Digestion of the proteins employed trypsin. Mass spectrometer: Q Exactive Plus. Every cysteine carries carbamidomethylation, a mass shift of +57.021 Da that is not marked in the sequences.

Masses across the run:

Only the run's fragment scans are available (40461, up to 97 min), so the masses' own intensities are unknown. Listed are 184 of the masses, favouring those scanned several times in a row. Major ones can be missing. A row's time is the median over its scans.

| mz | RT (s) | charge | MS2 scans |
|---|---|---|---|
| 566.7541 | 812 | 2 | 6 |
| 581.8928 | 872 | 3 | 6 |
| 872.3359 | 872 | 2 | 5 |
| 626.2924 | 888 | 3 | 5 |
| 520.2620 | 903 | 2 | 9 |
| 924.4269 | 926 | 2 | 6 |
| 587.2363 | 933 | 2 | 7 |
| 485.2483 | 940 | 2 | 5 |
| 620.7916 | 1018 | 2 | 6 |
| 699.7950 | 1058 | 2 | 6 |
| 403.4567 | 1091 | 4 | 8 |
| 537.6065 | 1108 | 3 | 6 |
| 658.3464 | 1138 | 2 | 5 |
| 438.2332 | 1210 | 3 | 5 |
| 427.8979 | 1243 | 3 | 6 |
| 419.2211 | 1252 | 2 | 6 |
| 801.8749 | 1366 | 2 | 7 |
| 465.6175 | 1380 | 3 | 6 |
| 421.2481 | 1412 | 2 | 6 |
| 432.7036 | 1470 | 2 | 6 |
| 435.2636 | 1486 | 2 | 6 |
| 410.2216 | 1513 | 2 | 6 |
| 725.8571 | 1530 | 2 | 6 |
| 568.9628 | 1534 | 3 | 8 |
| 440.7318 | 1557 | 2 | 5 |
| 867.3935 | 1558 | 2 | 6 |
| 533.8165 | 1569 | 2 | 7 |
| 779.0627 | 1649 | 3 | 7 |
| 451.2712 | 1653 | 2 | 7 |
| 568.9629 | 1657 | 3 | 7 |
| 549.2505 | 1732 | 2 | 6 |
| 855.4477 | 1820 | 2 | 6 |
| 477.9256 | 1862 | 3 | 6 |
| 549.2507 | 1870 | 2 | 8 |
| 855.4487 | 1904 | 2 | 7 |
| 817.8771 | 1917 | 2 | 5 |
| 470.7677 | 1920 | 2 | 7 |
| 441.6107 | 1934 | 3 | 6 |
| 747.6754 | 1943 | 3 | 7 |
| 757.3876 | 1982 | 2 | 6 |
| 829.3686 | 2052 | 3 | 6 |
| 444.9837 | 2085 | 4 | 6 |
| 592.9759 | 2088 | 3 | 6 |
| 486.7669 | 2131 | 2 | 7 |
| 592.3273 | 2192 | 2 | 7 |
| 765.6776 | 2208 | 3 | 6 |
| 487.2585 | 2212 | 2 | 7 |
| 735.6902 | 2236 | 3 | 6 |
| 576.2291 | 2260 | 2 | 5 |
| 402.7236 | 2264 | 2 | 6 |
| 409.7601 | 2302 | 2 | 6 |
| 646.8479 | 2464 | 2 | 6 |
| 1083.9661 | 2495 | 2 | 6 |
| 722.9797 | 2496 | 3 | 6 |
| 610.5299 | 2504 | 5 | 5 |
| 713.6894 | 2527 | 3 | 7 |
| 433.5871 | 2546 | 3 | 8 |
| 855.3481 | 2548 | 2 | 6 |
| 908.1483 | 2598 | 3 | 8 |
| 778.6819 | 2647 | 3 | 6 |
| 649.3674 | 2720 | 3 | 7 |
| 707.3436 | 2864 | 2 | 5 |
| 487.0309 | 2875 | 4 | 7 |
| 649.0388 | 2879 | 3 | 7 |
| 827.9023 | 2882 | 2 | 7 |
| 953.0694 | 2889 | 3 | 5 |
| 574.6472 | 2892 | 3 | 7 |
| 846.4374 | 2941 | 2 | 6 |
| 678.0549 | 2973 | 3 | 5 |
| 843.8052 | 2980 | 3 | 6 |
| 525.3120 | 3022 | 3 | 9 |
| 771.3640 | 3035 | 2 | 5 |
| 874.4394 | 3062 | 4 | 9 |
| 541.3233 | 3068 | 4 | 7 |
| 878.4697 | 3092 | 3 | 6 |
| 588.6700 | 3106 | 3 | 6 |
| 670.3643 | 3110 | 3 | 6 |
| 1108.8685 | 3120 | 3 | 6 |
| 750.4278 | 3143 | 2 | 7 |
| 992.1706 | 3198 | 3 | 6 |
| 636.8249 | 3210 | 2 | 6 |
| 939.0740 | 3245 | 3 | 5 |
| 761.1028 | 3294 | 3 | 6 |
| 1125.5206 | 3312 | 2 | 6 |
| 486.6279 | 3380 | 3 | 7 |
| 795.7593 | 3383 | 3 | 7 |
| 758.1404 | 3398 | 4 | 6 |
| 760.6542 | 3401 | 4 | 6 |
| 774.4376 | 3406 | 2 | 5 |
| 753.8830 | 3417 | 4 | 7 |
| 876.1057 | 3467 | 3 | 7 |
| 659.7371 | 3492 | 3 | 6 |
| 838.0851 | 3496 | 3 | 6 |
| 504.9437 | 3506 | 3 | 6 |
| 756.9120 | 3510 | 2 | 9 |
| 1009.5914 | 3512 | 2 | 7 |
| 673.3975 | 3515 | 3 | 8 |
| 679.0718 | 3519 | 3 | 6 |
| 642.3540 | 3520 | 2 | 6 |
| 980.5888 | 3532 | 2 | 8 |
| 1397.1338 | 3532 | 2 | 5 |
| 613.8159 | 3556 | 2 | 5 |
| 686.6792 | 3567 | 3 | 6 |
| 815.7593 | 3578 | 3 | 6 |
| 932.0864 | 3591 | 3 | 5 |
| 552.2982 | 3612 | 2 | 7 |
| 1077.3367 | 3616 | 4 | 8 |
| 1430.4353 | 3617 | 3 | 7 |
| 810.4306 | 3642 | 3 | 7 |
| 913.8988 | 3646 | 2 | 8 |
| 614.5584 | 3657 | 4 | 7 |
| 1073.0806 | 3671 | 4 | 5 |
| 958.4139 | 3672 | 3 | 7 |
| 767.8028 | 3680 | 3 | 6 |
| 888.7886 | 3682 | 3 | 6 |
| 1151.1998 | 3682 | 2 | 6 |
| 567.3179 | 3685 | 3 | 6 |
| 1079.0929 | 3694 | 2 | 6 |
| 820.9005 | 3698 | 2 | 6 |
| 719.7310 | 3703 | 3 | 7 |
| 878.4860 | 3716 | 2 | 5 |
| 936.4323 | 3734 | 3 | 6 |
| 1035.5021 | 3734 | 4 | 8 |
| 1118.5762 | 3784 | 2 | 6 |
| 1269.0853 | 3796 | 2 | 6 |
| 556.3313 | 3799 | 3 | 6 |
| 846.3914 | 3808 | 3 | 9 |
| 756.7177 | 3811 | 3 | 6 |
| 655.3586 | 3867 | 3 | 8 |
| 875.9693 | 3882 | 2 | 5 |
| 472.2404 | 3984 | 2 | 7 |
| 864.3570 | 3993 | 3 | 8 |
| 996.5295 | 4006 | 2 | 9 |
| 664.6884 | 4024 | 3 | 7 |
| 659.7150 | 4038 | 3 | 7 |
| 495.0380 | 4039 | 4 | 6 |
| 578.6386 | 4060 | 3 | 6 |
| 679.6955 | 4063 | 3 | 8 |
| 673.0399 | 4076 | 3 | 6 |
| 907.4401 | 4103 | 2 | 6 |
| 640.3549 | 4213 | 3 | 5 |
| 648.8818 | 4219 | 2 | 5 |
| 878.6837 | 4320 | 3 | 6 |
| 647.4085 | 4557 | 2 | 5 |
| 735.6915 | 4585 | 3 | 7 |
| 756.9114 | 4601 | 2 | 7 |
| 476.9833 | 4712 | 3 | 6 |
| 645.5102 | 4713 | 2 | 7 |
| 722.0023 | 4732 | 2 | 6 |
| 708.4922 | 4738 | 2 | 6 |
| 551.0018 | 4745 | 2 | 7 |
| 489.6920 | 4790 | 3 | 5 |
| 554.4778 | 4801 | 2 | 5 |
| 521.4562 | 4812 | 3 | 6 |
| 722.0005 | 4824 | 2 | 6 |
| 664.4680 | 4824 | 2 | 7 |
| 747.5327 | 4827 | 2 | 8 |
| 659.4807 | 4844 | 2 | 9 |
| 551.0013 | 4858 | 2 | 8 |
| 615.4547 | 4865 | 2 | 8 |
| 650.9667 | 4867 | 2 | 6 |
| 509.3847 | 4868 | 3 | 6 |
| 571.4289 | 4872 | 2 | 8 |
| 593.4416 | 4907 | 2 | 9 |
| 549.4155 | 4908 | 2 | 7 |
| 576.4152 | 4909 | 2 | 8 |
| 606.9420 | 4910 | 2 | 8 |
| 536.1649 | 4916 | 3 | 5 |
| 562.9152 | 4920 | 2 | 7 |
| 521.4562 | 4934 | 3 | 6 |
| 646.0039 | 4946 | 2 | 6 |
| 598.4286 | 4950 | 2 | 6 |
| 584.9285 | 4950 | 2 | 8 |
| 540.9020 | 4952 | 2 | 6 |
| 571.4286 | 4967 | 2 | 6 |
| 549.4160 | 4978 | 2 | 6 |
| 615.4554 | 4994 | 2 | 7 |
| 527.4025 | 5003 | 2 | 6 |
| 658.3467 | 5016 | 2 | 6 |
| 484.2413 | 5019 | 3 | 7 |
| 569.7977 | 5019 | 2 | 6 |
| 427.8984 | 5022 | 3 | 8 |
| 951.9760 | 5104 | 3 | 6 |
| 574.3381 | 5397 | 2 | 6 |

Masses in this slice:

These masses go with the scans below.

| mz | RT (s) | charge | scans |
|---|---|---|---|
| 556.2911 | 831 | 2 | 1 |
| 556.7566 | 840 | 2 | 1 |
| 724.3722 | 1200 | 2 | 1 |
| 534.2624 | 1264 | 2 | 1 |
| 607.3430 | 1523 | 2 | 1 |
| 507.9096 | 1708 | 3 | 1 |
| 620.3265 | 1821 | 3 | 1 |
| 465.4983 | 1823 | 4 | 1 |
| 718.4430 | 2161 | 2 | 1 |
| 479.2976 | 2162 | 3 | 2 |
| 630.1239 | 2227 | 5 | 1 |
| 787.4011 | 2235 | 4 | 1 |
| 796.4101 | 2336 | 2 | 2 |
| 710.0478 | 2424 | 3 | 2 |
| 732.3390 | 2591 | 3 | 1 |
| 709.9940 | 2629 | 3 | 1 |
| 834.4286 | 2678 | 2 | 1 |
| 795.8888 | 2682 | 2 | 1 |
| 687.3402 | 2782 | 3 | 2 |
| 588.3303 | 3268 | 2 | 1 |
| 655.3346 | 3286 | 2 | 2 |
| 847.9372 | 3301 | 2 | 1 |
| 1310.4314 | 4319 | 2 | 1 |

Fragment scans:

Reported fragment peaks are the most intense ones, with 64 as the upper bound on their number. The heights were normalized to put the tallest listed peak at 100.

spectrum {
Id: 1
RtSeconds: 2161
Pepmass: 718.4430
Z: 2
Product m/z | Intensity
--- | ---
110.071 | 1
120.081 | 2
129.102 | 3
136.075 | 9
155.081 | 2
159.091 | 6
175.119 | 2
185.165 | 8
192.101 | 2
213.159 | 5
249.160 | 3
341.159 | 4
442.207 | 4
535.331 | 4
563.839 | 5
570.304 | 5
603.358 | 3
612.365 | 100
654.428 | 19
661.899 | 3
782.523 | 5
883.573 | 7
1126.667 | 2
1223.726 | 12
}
Matches:
#1 IVPGWTKPIVIGR [99%]
Annotation:
internal PG 155.08
imm W 159.09
y1 175.12
a2 185.17
b2 213.16
internal PGW 341.16
internal PGWT 442.21
y9++ 535.33
y10++ 563.84
internal PGWTK 570.30
y11-H2O++ 603.36
y11++ 612.37
y6 654.43
y12++ 661.90
y7 782.52
y8 883.57
y10 1126.67
y11 1223.73

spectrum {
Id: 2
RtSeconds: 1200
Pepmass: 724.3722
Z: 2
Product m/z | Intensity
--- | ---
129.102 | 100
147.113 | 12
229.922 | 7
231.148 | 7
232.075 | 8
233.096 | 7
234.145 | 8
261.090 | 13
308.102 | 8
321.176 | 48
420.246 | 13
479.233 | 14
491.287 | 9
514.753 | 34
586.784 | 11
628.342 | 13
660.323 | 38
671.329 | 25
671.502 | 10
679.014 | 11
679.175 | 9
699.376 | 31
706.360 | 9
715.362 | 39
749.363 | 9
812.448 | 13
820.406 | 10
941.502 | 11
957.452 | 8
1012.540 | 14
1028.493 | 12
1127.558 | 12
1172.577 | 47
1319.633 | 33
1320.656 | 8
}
Matches:
#1 KFCAEIAHAVSSK [99%]
Annotation:
y1-H2O 129.10
y1 147.11
internal CA 232.08
y2 234.15
y3 321.18
y4 420.25
b8++ 479.23
y5 491.29
b9++ 514.75
y11++ 586.78
y6 628.34
y12++ 660.32
y7 699.38
precursor-H2O++ 715.36
b6 749.36
y8 812.45
b7 820.41
y9 941.50
b8 957.45
y10 1012.54
b9 1028.49
b10 1127.56
y11 1172.58
y12 1319.63

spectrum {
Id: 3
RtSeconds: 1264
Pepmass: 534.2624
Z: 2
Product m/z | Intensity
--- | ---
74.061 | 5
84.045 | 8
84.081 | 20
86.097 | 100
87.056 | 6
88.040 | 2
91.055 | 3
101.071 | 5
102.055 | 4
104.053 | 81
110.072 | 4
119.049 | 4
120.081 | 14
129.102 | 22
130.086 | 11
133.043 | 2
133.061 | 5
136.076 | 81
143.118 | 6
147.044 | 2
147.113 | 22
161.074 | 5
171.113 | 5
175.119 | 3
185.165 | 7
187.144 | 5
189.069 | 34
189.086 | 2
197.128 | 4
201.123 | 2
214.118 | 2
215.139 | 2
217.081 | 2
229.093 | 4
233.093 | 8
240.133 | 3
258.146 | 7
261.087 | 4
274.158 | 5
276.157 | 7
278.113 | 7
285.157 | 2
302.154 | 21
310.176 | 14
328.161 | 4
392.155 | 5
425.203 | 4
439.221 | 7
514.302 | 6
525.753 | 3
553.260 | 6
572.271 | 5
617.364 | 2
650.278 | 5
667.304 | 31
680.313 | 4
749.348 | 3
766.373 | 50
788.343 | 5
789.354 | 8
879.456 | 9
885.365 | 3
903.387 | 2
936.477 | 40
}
Matches:
#1 MGIVNNYEK [99%]
Annotation:
imm E-H2O 84.05
imm K-NH3 84.08
imm L/I 86.10
imm N 87.06
imm E 102.06
imm M 104.05
y1-H2O 129.10
y1-NH3 130.09
imm Y 136.08
internal GI-CO 143.12
y1 147.11
a2 161.07
internal GI 171.11
b2 189.07
internal VN 214.12
internal NN 229.09
y2-H2O 258.15
a3 274.16
y2 276.16
internal NY 278.11
b3 302.15
internal VNN 328.16
internal NNY 392.16
y3 439.22
precursor-NH3++ 525.75
y4 553.26
y5-NH3 650.28
y5 667.30
y6-NH3 749.35
y6 766.37
y7 879.46
y8 936.48

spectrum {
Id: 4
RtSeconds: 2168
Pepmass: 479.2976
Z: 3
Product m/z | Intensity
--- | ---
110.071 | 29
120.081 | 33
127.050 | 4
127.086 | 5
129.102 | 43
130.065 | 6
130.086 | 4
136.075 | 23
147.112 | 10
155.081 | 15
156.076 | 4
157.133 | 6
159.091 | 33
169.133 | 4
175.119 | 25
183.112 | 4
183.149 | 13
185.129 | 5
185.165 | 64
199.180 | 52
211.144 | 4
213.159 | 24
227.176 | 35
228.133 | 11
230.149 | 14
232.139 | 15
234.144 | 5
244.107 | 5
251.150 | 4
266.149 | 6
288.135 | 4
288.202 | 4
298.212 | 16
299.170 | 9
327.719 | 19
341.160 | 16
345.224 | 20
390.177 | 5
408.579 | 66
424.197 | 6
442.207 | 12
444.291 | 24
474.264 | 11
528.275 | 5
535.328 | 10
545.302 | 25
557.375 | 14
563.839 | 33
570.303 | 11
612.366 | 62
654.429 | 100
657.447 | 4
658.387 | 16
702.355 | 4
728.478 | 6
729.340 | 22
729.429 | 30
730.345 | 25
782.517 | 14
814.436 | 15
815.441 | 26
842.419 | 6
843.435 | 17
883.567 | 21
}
Same neutral mass as scan 1, at another charge and at about the same time. Recurring here: scan 1's b2, y1, y6, y7, y8, y9++, y10++ and y11++.
Matches:
#1 IVPGWTKPIVIGR [99%]
Annotation:
internal PG-CO 127.09
internal PG 155.08
imm W 159.09
y1 175.12
internal PI-CO 183.15
a2 185.17
internal PI 211.14
b2 213.16
internal TK 230.15
y2 232.14
internal GW 244.11
internal WT 288.14
y6++ 327.72
internal PGW 341.16
y3 345.22
y11+++ 408.58
internal PGWT 442.21
y4 444.29
y9++ 535.33
y5 557.38
y10++ 563.84
internal PGWTK 570.30
y11++ 612.37
y6 654.43
y7 782.52
y8 883.57

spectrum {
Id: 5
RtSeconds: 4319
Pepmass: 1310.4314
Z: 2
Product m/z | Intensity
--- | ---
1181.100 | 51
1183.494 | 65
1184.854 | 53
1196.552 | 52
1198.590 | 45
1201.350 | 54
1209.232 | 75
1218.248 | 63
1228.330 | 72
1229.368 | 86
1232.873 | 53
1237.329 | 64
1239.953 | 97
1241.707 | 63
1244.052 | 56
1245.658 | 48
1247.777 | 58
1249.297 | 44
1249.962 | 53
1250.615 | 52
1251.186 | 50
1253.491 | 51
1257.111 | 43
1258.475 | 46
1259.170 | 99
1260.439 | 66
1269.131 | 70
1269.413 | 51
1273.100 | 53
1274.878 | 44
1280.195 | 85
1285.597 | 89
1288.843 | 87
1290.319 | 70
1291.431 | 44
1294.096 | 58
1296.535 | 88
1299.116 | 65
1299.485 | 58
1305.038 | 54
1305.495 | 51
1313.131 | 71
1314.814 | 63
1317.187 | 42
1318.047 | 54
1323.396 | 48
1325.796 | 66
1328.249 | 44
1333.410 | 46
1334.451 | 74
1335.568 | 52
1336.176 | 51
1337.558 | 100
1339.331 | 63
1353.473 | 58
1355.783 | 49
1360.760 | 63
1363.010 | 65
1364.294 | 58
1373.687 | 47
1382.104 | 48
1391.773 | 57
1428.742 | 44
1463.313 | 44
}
Matches: unknown

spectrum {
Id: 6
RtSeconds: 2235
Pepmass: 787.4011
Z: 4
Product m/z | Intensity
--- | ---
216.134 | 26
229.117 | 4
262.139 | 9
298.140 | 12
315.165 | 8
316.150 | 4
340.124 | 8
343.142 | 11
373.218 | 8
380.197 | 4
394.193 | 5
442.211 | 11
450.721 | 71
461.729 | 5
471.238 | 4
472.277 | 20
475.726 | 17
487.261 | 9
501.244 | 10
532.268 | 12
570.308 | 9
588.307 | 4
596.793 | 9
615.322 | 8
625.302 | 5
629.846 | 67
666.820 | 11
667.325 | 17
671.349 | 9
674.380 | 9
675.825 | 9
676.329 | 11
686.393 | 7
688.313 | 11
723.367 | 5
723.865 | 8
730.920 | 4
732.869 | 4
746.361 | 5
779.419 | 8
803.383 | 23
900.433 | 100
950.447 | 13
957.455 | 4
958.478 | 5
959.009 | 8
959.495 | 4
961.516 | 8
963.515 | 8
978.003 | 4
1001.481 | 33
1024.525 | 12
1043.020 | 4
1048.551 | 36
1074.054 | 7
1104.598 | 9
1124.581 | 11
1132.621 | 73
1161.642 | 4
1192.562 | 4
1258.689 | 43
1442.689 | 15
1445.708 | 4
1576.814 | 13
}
Matches:
#1 ALNDHHVYLEGTLLKPNMVTPGMQNPTR [99%]
Annotation:
internal PNM 343.14
y3 373.22
b7++ 394.19
y8-NH3++ 442.21
y8++ 450.72
internal KPNM 471.24
b8++ 475.73
y4 487.26
y9++ 501.24
b9++ 532.27
b10++ 596.79
y5 615.32
b11++ 625.30
b12-H2O++ 666.82
b12-H2O++ M+1 667.33
b12++ 675.83
b12++ M+1 676.33
b6 688.31
b13-H2O++ 723.37
y6 746.36
y7 803.38
y8 900.43
b8 950.45
y18++ 978.00
y9 1001.48
b10 1192.56
y13 1442.69
b13-H2O 1445.71
b14 1576.81

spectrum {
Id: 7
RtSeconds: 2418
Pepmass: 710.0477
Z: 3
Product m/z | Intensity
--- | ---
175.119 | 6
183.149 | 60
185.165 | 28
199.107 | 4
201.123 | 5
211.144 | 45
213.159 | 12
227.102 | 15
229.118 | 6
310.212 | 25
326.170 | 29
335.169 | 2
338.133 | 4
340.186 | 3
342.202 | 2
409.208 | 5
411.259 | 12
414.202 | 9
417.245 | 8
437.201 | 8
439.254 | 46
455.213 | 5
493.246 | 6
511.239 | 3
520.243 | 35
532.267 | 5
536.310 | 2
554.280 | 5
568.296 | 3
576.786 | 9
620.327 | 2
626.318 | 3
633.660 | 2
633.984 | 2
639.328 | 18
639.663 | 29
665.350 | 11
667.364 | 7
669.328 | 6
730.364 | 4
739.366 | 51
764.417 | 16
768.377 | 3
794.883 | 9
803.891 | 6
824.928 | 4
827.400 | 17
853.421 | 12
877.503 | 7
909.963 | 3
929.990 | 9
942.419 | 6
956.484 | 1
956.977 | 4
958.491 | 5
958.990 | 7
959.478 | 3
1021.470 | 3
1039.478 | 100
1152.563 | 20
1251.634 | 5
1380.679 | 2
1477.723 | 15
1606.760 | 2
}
Matches:
#1 LVPIVEPEVLPDGTHDIER [99%]
Annotation:
y1 175.12
internal PI-CO 183.15
a2 185.17
internal EP-CO 199.11
internal VE-CO 201.12
internal PI 211.14
b2 213.16
internal EP 227.10
internal VE 229.12
b3 310.21
internal VEP 326.17
y5++ 335.17
internal IVE 342.20
y7++ 414.20
y3 417.25
internal PIVE 439.25
internal VEPE 455.21
y9-H2O++ 511.24
y9++ 520.24
y4 532.27
internal PIVEP 536.31
y10++ 576.79
y11++ 626.32
y17+++ 639.33
y17+++ M+1 639.66
internal PIVEPE 665.35
y5 669.33
y13-H2O++ 730.36
y13++ 739.37
y14-H2O++ 794.88
y14++ 803.89
y7 827.40
y15++ 853.42
b8 877.50
y16++ 909.96
y8 942.42
y17++ 958.49
y17++ M+1 958.99
y9-H2O 1021.47
y9 1039.48
y10 1152.56
y11 1251.63
y12 1380.68
y13 1477.72
y14 1606.76

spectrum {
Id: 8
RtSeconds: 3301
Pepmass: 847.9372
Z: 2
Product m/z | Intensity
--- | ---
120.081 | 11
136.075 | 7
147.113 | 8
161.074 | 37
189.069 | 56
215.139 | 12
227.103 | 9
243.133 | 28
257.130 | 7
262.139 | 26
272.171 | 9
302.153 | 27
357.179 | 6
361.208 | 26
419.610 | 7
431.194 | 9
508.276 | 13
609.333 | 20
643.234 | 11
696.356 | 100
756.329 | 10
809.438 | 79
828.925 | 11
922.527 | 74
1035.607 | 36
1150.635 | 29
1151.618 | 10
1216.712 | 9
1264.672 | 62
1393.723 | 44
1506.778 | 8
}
Matches:
#1 GMLENDLLLSTFVDK [99%]
Annotation:
imm F 120.08
y1 147.11
a2 161.07
b2 189.07
internal LE-CO 215.14
internal LE 243.13
y2 262.14
b3 302.15
internal LEN 357.18
y3 361.21
b4 431.19
y4 508.28
b6-NH3 643.23
y6 696.36
b7-NH3 756.33
y7 809.44
y8 922.53
y9 1035.61
y10 1150.64
y11 1264.67
y12 1393.72

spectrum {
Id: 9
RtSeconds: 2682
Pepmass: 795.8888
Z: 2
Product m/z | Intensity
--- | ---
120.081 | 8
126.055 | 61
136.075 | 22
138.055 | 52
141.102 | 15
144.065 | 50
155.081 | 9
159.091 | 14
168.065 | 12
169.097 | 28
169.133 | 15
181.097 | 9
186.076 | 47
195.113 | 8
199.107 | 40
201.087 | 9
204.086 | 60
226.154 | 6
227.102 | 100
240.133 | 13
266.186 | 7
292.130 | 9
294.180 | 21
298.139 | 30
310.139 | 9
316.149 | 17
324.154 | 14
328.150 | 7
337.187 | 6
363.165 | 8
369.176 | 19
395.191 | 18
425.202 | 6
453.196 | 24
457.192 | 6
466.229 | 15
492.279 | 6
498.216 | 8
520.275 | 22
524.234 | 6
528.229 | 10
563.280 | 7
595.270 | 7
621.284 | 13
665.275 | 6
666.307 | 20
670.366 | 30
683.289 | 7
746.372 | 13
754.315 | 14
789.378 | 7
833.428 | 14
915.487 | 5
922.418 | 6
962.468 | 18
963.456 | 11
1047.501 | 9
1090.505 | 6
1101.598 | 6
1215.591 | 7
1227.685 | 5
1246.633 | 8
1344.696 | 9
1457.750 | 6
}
Matches:
#1 SAWGNIEYPPPFGR [90%]
Annotation:
imm F 120.08
imm Y 136.08
imm W 159.09
b5-H2O 498.22
y6 670.37
y7 833.43
y8 962.47
y11 1246.63

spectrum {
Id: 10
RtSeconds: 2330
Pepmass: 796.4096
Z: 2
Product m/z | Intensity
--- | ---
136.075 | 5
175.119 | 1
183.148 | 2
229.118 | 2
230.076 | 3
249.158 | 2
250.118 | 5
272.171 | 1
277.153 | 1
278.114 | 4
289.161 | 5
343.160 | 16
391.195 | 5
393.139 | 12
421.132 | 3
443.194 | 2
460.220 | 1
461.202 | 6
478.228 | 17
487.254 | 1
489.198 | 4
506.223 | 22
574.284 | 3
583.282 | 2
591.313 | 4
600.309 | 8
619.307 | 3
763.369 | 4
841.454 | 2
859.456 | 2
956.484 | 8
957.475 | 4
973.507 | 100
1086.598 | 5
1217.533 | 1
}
Matches:
#1 IDNYIPIYPVDRN [99%]
Annotation:
imm Y 136.08
b2 229.12
internal DN 230.08
internal YI-CO 249.16
internal NY-CO 250.12
internal YI 277.15
internal NY 278.11
y2 289.16
b3 343.16
internal NYI 391.20
internal DNY 393.14
a4 478.23
y8++ 487.25
b4-NH3 489.20
b4 506.22
y5-NH3 583.28
a5 591.31
y5 600.31
b5 619.31
y6 763.37
y8-NH3 956.48
y8 973.51
y9 1086.60

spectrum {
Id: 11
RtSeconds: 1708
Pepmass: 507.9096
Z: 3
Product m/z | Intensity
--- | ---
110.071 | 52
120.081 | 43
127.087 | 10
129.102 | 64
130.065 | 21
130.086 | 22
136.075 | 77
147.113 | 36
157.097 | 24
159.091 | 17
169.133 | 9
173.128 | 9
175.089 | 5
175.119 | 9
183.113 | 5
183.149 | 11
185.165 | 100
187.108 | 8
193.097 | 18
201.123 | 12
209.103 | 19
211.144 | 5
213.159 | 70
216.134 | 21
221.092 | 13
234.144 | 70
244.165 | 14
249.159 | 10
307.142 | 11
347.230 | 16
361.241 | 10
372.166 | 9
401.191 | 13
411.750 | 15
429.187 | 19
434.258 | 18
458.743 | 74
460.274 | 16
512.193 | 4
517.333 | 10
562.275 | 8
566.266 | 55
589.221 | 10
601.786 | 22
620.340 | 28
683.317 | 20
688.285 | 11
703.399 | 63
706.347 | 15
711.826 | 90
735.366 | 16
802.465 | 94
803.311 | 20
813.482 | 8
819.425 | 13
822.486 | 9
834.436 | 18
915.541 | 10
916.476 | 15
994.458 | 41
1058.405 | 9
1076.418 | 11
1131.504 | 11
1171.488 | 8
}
Matches:
#1 VGYAHCVDWSISK [99%]
Annotation:
imm H 110.07
a2 129.10
y1-NH3 130.09
imm Y 136.08
y1 147.11
b2 157.10
imm W 159.09
internal SI-CO 173.13
internal SI-H2O 183.11
internal GY-CO 193.10
internal SI 201.12
internal AH 209.10
y2-H2O 216.13
internal GY 221.09
y2 234.14
y3 347.23
internal YAH 372.17
internal GYAH 429.19
y4 434.26
internal HCVD 512.19
y9++ 566.27
y10++ 601.79
y5 620.34
y11++ 683.32
b6 688.29
y12++ 711.83
y6 735.37
y7 834.44
y8 994.46

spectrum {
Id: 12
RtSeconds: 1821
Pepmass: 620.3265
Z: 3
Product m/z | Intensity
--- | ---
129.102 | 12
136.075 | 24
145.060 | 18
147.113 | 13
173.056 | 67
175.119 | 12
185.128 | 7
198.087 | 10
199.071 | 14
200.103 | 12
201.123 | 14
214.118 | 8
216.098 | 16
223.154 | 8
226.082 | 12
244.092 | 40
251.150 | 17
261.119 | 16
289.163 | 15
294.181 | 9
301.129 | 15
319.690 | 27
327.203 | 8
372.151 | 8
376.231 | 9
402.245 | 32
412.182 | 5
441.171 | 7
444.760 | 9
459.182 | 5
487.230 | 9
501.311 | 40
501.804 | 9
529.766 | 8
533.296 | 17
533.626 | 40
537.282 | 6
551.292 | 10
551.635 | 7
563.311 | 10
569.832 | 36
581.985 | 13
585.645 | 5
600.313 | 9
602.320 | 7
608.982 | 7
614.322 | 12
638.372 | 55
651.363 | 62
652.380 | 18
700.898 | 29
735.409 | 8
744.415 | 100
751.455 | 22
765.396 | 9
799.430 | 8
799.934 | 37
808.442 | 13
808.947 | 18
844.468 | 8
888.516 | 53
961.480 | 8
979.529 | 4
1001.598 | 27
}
Matches:
#1 DGAQSVYHLHIHVLGGR [99%]
Annotation:
imm Y 136.08
a2 145.06
b2 173.06
y1 175.12
internal AQ 200.10
a3 216.10
internal HL-CO 223.15
b3-H2O 226.08
b3 244.09
internal HL 251.15
y3 289.16
internal YH 301.13
y6++ 319.69
internal VLGG 327.20
b4 372.15
y7++ 376.23
y4 402.25
b5-H2O 441.17
y8++ 444.76
b5 459.18
internal SVYH 487.23
y5 501.31
y10++ 569.83
y16+++ 581.99
precursor-H2O+++ 614.32
y6 638.37
y11++ 651.36
y12++ 700.90
y13-H2O++ 735.41
y13++ 744.42
y7 751.46
y14-H2O++ 799.43
y14-NH3++ 799.93
y14++ 808.44
y14++ M+1 808.95
y8 888.52
y9 1001.60

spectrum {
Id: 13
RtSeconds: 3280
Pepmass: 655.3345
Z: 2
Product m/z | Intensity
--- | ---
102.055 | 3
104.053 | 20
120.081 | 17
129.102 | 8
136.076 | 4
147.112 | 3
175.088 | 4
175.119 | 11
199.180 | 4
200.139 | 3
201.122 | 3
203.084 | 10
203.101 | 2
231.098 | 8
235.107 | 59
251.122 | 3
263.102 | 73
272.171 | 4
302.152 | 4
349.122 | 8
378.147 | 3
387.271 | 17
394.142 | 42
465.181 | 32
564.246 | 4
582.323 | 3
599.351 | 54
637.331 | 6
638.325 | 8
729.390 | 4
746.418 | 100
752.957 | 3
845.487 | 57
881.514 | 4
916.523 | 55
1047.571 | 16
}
Matches:
#1 DFMAVFPDIVR [98%]
Annotation:
imm M 104.05
imm F 120.08
internal MA-CO 175.09
y1 175.12
internal MA 203.08
a2 235.11
b2 263.10
internal MAV 302.15
y3 387.27
b3 394.14
b4 465.18
b5 564.25
y5-NH3 582.32
y5 599.35
y6-NH3 729.39
y6 746.42
y7 845.49
y8 916.52
y9 1047.57

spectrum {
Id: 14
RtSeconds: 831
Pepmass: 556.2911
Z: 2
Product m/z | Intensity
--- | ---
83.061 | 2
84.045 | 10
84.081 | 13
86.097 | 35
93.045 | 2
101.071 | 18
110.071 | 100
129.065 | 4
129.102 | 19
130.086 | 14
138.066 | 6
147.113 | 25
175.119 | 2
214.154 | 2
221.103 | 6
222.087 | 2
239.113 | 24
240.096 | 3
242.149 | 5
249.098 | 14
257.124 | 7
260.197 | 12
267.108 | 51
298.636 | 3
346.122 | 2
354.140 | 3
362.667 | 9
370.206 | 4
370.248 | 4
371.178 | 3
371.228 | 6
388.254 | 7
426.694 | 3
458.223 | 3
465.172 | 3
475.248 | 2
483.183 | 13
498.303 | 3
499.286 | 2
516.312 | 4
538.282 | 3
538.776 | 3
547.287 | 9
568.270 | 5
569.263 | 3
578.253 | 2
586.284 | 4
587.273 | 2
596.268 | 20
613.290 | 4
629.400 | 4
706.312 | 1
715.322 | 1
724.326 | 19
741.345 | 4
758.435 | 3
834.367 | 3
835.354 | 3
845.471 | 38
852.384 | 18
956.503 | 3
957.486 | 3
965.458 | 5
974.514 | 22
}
Matches:
#1 HESEIQQIK [99%]
Annotation:
imm E-H2O 84.05
imm K-NH3 84.08
imm L/I 86.10
imm Q 101.07
imm H 110.07
y1-H2O 129.10
y1-NH3 130.09
y1 147.11
internal IQ-CO 214.15
a2 239.11
internal IQ 242.15
b2-H2O 249.10
internal QQ 257.12
y2 260.20
b2 267.11
b5++ 298.64
internal ESE 346.12
b3 354.14
b6++ 362.67
internal IQQ 370.21
y3-NH3 371.23
y3 388.25
b7++ 426.69
internal SEIQ 458.22
b4-H2O 465.17
b4 483.18
y4-H2O 498.30
y4-NH3 499.29
y4 516.31
precursor-H2O++ 547.29
a5 568.27
b5-H2O 578.25
b5 596.27
y5 629.40
b6-H2O 706.31
b6 724.33
y6 758.44
b7-H2O 834.37
b7-NH3 835.35
y7 845.47
b7 852.38
y8-H2O 956.50
y8-NH3 957.49
y8 974.51

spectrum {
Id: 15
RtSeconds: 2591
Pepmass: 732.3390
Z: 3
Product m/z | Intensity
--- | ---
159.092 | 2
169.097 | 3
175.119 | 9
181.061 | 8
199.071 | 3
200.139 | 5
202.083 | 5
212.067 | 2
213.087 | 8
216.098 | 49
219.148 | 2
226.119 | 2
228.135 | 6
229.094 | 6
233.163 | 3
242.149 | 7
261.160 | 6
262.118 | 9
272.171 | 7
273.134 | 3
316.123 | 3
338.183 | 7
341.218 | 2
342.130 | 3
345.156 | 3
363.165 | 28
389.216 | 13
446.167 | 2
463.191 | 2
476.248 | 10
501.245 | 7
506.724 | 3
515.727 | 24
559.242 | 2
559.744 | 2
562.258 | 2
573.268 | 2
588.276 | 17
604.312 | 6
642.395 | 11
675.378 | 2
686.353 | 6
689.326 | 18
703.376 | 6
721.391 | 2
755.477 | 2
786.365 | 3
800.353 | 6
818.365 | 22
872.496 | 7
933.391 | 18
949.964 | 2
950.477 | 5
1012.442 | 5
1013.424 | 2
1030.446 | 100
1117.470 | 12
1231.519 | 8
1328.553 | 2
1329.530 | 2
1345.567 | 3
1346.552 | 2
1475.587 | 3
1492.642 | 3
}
Matches:
#1 SQFLQVFNNSPDETSYYR [99%]
Annotation:
y1 175.12
b2-NH3 199.07
internal QV-CO 200.14
internal NS 202.08
internal PD 213.09
b2 216.10
internal QV 228.14
internal NN 229.09
internal FL-CO 233.16
internal LQ 242.15
internal FL 261.16
internal FN 262.12
internal NNS 316.12
y2 338.18
internal LQV 341.22
internal PDE 342.13
b3-H2O 345.16
b3 363.17
internal QFL 389.22
internal FNNS 463.19
b4 476.25
y3 501.25
y8-H2O++ 506.72
y8++ 515.73
y9++ 559.24
y9++ M+1 559.74
y4 588.28
b5 604.31
a6 675.38
b6-NH3 686.35
y5 689.33
b6 703.38
y6-H2O 800.35
y6 818.37
y7 933.39
y8-H2O 1012.44
y8-NH3 1013.42
y8 1030.45
y9 1117.47
y10 1231.52
y11 1345.57
y12 1492.64

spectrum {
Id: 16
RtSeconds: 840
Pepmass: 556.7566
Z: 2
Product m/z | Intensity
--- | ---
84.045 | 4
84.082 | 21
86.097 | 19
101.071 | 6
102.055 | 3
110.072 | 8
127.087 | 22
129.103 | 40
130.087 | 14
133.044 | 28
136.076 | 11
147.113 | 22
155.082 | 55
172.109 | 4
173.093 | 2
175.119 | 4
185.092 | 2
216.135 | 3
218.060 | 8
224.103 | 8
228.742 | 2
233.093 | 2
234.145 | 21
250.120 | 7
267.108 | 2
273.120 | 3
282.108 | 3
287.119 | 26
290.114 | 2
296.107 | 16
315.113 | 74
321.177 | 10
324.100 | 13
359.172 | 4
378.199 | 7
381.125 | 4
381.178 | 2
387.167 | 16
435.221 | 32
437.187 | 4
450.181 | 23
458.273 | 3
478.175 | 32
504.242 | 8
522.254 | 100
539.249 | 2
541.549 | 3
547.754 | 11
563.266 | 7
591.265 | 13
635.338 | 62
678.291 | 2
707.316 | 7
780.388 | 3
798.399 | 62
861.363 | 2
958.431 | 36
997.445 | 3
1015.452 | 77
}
Matches:
#1 PGCYISGGSSK [99%]
Annotation:
imm K-NH3 84.08
imm L/I 86.10
a2 127.09
y1-H2O 129.10
y1-NH3 130.09
imm C(cam) 133.04
imm Y 136.08
y1 147.11
b2 155.08
y2-H2O 216.14
internal GC 218.06
y2 234.15
a3 287.12
internal CY-CO 296.11
b3 315.11
y3 321.18
internal CY 324.10
y4 378.20
internal GCY 381.13
y5 435.22
internal CYI 437.19
a4 450.18
b4 478.18
y6-H2O 504.24
y6 522.25
precursor-H2O++ 547.75
a5 563.27
b5 591.27
y7 635.34
b6 678.29
y8-H2O 780.39
y8 798.40
b9-H2O 861.36
y9 958.43
y10-H2O 997.45
y10 1015.45

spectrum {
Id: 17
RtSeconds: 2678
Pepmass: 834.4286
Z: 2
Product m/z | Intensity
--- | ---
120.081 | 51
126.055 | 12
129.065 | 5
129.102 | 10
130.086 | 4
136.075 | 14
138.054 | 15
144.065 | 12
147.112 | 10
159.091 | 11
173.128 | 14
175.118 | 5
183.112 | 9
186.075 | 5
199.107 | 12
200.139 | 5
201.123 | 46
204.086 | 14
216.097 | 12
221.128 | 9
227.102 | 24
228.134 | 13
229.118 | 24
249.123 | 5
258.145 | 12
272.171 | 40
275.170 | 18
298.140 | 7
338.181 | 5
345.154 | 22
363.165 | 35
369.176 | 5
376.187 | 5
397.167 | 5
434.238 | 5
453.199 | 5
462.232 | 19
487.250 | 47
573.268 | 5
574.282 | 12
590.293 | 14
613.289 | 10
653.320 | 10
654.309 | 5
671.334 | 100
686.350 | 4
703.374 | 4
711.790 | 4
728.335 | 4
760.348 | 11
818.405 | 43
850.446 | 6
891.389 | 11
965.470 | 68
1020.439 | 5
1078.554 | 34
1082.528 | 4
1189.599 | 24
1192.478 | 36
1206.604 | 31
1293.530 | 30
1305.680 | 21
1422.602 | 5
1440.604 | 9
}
Matches:
#1 FSQVQIFFPSPDQK [99%]
Annotation:
imm F 120.08
y1-H2O 129.10
y1-NH3 130.09
y1 147.11
internal QV-CO 200.14
internal SQ 216.10
internal QV 228.13
y2-NH3 258.15
y2 275.17
b3-H2O 345.15
b3 363.17
internal PSPD 397.17
a4 434.24
b4 462.23
y4 487.25
b5-NH3 573.27
y5 574.28
b5 590.29
y6-H2O 653.32
y6-NH3 654.31
y6 671.33
b6-NH3 686.35
b6 703.37
y7 818.41
b7 850.45
y8 965.47
y9 1078.55
y10 1206.60
y11 1305.68
Looks chimeric with: DIFTGDEMFSDTYK (2+), giving b2 229.12, b3 376.19, y6 760.35, y7 891.39, y8 1020.44, y10 1192.48, y11 1293.53, y12 1440.60

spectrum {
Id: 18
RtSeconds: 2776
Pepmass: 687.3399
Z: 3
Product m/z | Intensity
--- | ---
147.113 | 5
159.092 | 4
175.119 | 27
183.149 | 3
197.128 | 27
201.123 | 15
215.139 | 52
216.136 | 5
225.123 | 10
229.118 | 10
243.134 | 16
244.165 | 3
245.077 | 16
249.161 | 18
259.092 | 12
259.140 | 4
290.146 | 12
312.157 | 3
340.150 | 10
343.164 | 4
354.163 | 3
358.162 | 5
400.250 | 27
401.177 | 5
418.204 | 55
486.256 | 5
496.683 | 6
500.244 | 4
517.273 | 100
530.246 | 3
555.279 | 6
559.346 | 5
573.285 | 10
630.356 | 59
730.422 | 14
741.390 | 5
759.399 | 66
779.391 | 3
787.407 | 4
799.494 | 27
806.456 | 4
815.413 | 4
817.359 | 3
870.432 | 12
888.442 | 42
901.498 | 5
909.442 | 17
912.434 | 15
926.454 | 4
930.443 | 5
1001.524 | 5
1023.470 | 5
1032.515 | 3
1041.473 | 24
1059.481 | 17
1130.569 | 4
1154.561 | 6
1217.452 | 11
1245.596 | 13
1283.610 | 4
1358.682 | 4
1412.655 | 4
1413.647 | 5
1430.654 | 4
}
Matches:
#1 ELDESKLDELEEIVQDR [99%]
Annotation:
y1 175.12
internal LD-CO 201.12
a2 215.14
internal SK 216.14
b2-H2O 225.12
internal LD 229.12
b2 243.13
internal DE 245.08
internal EE 259.09
y4++ 259.14
y2 290.15
b3-H2O 340.15
internal VQD 343.16
b3 358.16
y3-NH3 401.18
y3 418.20
internal KLDE 486.26
y4-NH3 500.24
y4 517.27
b9++ 530.25
y5 630.36
y6-H2O 741.39
y6 759.40
y13++ 787.41
b7 815.41
y7-H2O 870.43
y7 888.44
y15++ 909.44
b8-H2O 912.43
b8 930.44
y8 1001.52
b9-H2O 1041.47
b9 1059.48
y9 1130.57
b10-H2O 1154.56
y10 1245.60
b11-H2O 1283.61
y11 1358.68
b12-H2O 1412.66
b12-H2O M+1 1413.65
b12 1430.65

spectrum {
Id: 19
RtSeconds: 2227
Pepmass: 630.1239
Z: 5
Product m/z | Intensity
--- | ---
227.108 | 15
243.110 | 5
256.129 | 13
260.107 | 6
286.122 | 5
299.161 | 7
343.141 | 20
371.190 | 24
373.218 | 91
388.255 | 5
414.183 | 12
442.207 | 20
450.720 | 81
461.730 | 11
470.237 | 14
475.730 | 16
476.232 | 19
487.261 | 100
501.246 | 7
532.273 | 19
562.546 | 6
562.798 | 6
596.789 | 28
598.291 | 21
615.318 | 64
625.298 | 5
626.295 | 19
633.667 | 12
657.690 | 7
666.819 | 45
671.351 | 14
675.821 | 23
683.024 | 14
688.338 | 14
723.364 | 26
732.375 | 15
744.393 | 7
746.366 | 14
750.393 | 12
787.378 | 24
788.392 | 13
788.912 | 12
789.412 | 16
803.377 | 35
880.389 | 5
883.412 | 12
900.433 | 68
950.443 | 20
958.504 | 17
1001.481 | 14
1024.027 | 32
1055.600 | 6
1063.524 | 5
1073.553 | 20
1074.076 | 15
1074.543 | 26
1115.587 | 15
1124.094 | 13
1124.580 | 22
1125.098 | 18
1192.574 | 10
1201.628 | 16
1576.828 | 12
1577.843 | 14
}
The same neutral mass as scan 6, in a different charge state and at about the same time. Shared peaks include scan 6's y4, y5, y6, y7, y8, y8++, y9 and y9++.
Matches:
#1 ALNDHHVYLEGTLLKPNMVTPGMQNPTR [99%]
Annotation:
internal QN 243.11
internal TPG 256.13
internal MQ 260.11
internal PGM 286.12
y5-H2O++ 299.16
internal PNM 343.14
y3 373.22
y8-NH3++ 442.21
y8++ 450.72
y4-NH3 470.24
b8++ 475.73
b8++ M+1 476.23
y4 487.26
y9++ 501.25
b9++ 532.27
b10++ 596.79
y5-NH3 598.29
y5 615.32
b11++ 625.30
b12-H2O++ 666.82
b12++ 675.82
b18+++ 683.02
b13-H2O++ 723.36
b13++ 732.38
y6 746.37
b7 787.38
b14++ 788.91
b14++ M+1 789.41
y7 803.38
y8-NH3 883.41
y8 900.43
b8 950.44
b17++ 958.50
y9 1001.48
b18++ 1024.03
b9 1063.52
b19++ 1073.55
b20-NH3++ 1115.59
b20++ 1124.09
b10 1192.57
b14 1576.83
b14 M+1 1577.84

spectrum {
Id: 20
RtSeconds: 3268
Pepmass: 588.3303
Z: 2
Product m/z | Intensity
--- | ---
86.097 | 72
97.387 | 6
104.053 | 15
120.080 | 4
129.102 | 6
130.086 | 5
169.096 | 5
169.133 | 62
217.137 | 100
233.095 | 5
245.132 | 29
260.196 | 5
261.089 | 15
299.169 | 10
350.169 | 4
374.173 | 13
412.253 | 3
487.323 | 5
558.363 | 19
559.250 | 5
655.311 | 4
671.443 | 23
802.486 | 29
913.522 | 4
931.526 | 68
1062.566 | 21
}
Matches:
#1 IMEMLANLLK [99%]
Annotation:
imm L/I 86.10
imm M 104.05
y1-H2O 129.10
y1-NH3 130.09
a2 217.14
internal ME-CO 233.10
b2 245.13
y2 260.20
internal ME 261.09
internal LAN 299.17
b3 374.17
internal LANL 412.25
y4 487.32
y5 558.36
y6 671.44
y7 802.49
y8-H2O 913.52
y8 931.53
y9 1062.57

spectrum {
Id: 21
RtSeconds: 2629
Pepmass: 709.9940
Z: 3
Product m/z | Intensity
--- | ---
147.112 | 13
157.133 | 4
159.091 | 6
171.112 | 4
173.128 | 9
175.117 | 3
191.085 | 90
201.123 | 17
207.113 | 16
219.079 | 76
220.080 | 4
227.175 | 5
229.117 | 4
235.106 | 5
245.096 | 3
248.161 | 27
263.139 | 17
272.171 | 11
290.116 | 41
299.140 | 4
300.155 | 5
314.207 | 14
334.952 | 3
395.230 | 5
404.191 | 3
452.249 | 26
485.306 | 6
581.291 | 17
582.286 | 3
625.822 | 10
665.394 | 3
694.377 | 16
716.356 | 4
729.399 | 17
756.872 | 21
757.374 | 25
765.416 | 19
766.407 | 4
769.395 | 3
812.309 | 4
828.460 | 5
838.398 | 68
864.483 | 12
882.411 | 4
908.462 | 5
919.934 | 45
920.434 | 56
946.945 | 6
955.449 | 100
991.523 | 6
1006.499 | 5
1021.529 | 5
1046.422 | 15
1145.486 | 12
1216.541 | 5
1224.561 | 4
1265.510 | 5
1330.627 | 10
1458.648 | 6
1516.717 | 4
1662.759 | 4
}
Matches:
#1 SMAYYFDRDDVALEGFTK [99%]
Annotation:
y1 147.11
internal VA 171.11
a2 191.09
internal AY-CO 207.11
b2 219.08
b2 M+1 220.08
internal AY 235.11
y2 248.16
b3 290.12
internal LEG 300.16
y3 395.23
y4 452.25
y5 581.29
y11++ 625.82
y6 694.38
y13++ 756.87
y13++ M+1 757.37
y7 765.42
y14++ 838.40
y8 864.48
y15++ 919.93
y15++ M+1 920.43
y16-NH3++ 946.95
y16++ 955.45

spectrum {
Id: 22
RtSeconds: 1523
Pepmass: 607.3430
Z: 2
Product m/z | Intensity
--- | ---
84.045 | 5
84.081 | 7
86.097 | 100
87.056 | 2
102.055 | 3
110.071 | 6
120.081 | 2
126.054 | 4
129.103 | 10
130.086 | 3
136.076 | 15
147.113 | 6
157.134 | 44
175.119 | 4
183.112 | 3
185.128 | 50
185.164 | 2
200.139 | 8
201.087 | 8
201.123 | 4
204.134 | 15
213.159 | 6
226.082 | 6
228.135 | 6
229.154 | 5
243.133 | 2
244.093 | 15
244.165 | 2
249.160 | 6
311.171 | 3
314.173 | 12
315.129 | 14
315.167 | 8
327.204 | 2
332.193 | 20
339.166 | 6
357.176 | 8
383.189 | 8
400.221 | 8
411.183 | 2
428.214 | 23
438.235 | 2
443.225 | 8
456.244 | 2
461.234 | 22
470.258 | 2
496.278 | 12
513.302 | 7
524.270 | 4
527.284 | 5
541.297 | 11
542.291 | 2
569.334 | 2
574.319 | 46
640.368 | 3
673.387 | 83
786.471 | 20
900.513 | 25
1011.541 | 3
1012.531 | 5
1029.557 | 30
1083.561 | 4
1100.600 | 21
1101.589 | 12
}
Matches:
#1 IAENIVLEQGK [99%]
Annotation:
imm E-H2O 84.05
imm K-NH3 84.08
imm L/I 86.10
imm N 87.06
imm E 102.06
y1-H2O 129.10
y1-NH3 130.09
y1 147.11
a2 157.13
b2 185.13
internal IV-CO 185.16
internal NI-CO 200.14
internal AE 201.09
y2 204.13
internal IV 213.16
internal EN-H2O 226.08
internal NI 228.14
internal LE 243.13
internal EN 244.09
b3 314.17
internal AEN 315.13
y3-NH3 315.17
internal NIV 327.20
y3 332.19
internal ENI-H2O 339.17
internal ENI 357.18
a4 400.22
b4-NH3 411.18
b4 428.21
y4-H2O 443.23
internal ENIV 456.24
y4 461.23
internal VLEQ 470.26
a5 513.30
b5-NH3 524.27
b5 541.30
y10-NH3++ 542.29
y5 574.32
b6 640.37
y6 673.39
y7 786.47
y8 900.51
y9-H2O 1011.54
y9-NH3 1012.53
y9 1029.56
y10-NH3 1083.56
y10 1100.60

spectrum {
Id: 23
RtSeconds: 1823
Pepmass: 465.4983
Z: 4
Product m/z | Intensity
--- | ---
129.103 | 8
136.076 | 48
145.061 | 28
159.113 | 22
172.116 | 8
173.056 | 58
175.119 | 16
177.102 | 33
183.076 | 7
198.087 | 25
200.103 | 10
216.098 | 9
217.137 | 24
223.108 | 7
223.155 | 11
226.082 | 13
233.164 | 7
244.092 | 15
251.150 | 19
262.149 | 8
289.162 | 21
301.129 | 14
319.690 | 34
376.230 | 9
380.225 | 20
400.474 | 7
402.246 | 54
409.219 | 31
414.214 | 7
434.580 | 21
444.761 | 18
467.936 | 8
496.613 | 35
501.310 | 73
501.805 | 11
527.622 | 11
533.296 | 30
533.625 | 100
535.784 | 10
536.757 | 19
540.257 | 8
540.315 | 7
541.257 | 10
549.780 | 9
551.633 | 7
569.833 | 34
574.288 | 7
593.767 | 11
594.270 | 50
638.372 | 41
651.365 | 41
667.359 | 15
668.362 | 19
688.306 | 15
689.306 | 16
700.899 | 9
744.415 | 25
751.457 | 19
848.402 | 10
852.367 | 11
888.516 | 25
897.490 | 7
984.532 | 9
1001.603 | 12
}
Same neutral mass as scan 12, in a different charge state and at about the same time. Recurring here: that scan's y7++, y8, y8++, y9, y10++, y11++, y12++ and y13++.
Matches:
#1 DGAQSVYHLHIHVLGGR [99%]
Annotation:
imm Y 136.08
a2 145.06
b2 173.06
y1 175.12
internal AQ 200.10
a3 216.10
internal HL-CO 223.16
b3-H2O 226.08
b3 244.09
internal HL 251.15
y3 289.16
internal YH 301.13
y6++ 319.69
y7++ 376.23
y10+++ 380.23
y4 402.25
internal YHL 414.21
y11+++ 434.58
y8++ 444.76
y13+++ 496.61
y5 501.31
y10++ 569.83
y6 638.37
y11++ 651.37
y12++ 700.90
y13++ 744.42
y7 751.46
y8 888.52
y9 1001.60

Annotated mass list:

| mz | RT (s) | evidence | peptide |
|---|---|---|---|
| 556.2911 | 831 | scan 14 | HESEIQQIK |
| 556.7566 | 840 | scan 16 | PGCYISGGSSK |
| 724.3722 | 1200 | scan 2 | KFCAEIAHAVSSK |
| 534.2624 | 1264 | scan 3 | MGIVNNYEK |
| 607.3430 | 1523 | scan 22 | IAENIVLEQGK |
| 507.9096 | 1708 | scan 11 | VGYAHCVDWSISK |
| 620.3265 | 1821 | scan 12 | DGAQSVYHLHIHVLGGR |
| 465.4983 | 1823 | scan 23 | DGAQSVYHLHIHVLGGR |
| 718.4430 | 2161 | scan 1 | IVPGWTKPIVIGR |
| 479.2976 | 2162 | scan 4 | IVPGWTKPIVIGR |
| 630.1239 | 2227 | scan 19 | ALNDHHVYLEGTLLKPNMVTPGMQNPTR |
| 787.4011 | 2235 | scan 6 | ALNDHHVYLEGTLLKPNMVTPGMQNPTR |
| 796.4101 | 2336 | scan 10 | IDNYIPIYPVDRN |
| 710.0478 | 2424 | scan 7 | LVPIVEPEVLPDGTHDIER |
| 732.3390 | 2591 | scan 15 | SQFLQVFNNSPDETSYYR |
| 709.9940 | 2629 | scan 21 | SMAYYFDRDDVALEGFTK |
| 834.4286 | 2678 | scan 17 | FSQVQIFFPSPDQK |
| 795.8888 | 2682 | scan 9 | SAWGNIEYPPPFGR |
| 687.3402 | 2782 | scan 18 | ELDESKLDELEEIVQDR |
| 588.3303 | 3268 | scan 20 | IMEMLANLLK |
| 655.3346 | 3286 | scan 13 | DFMAVFPDIVR |
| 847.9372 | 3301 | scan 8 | GMLENDLLLSTFVDK |
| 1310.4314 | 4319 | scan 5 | unassigned |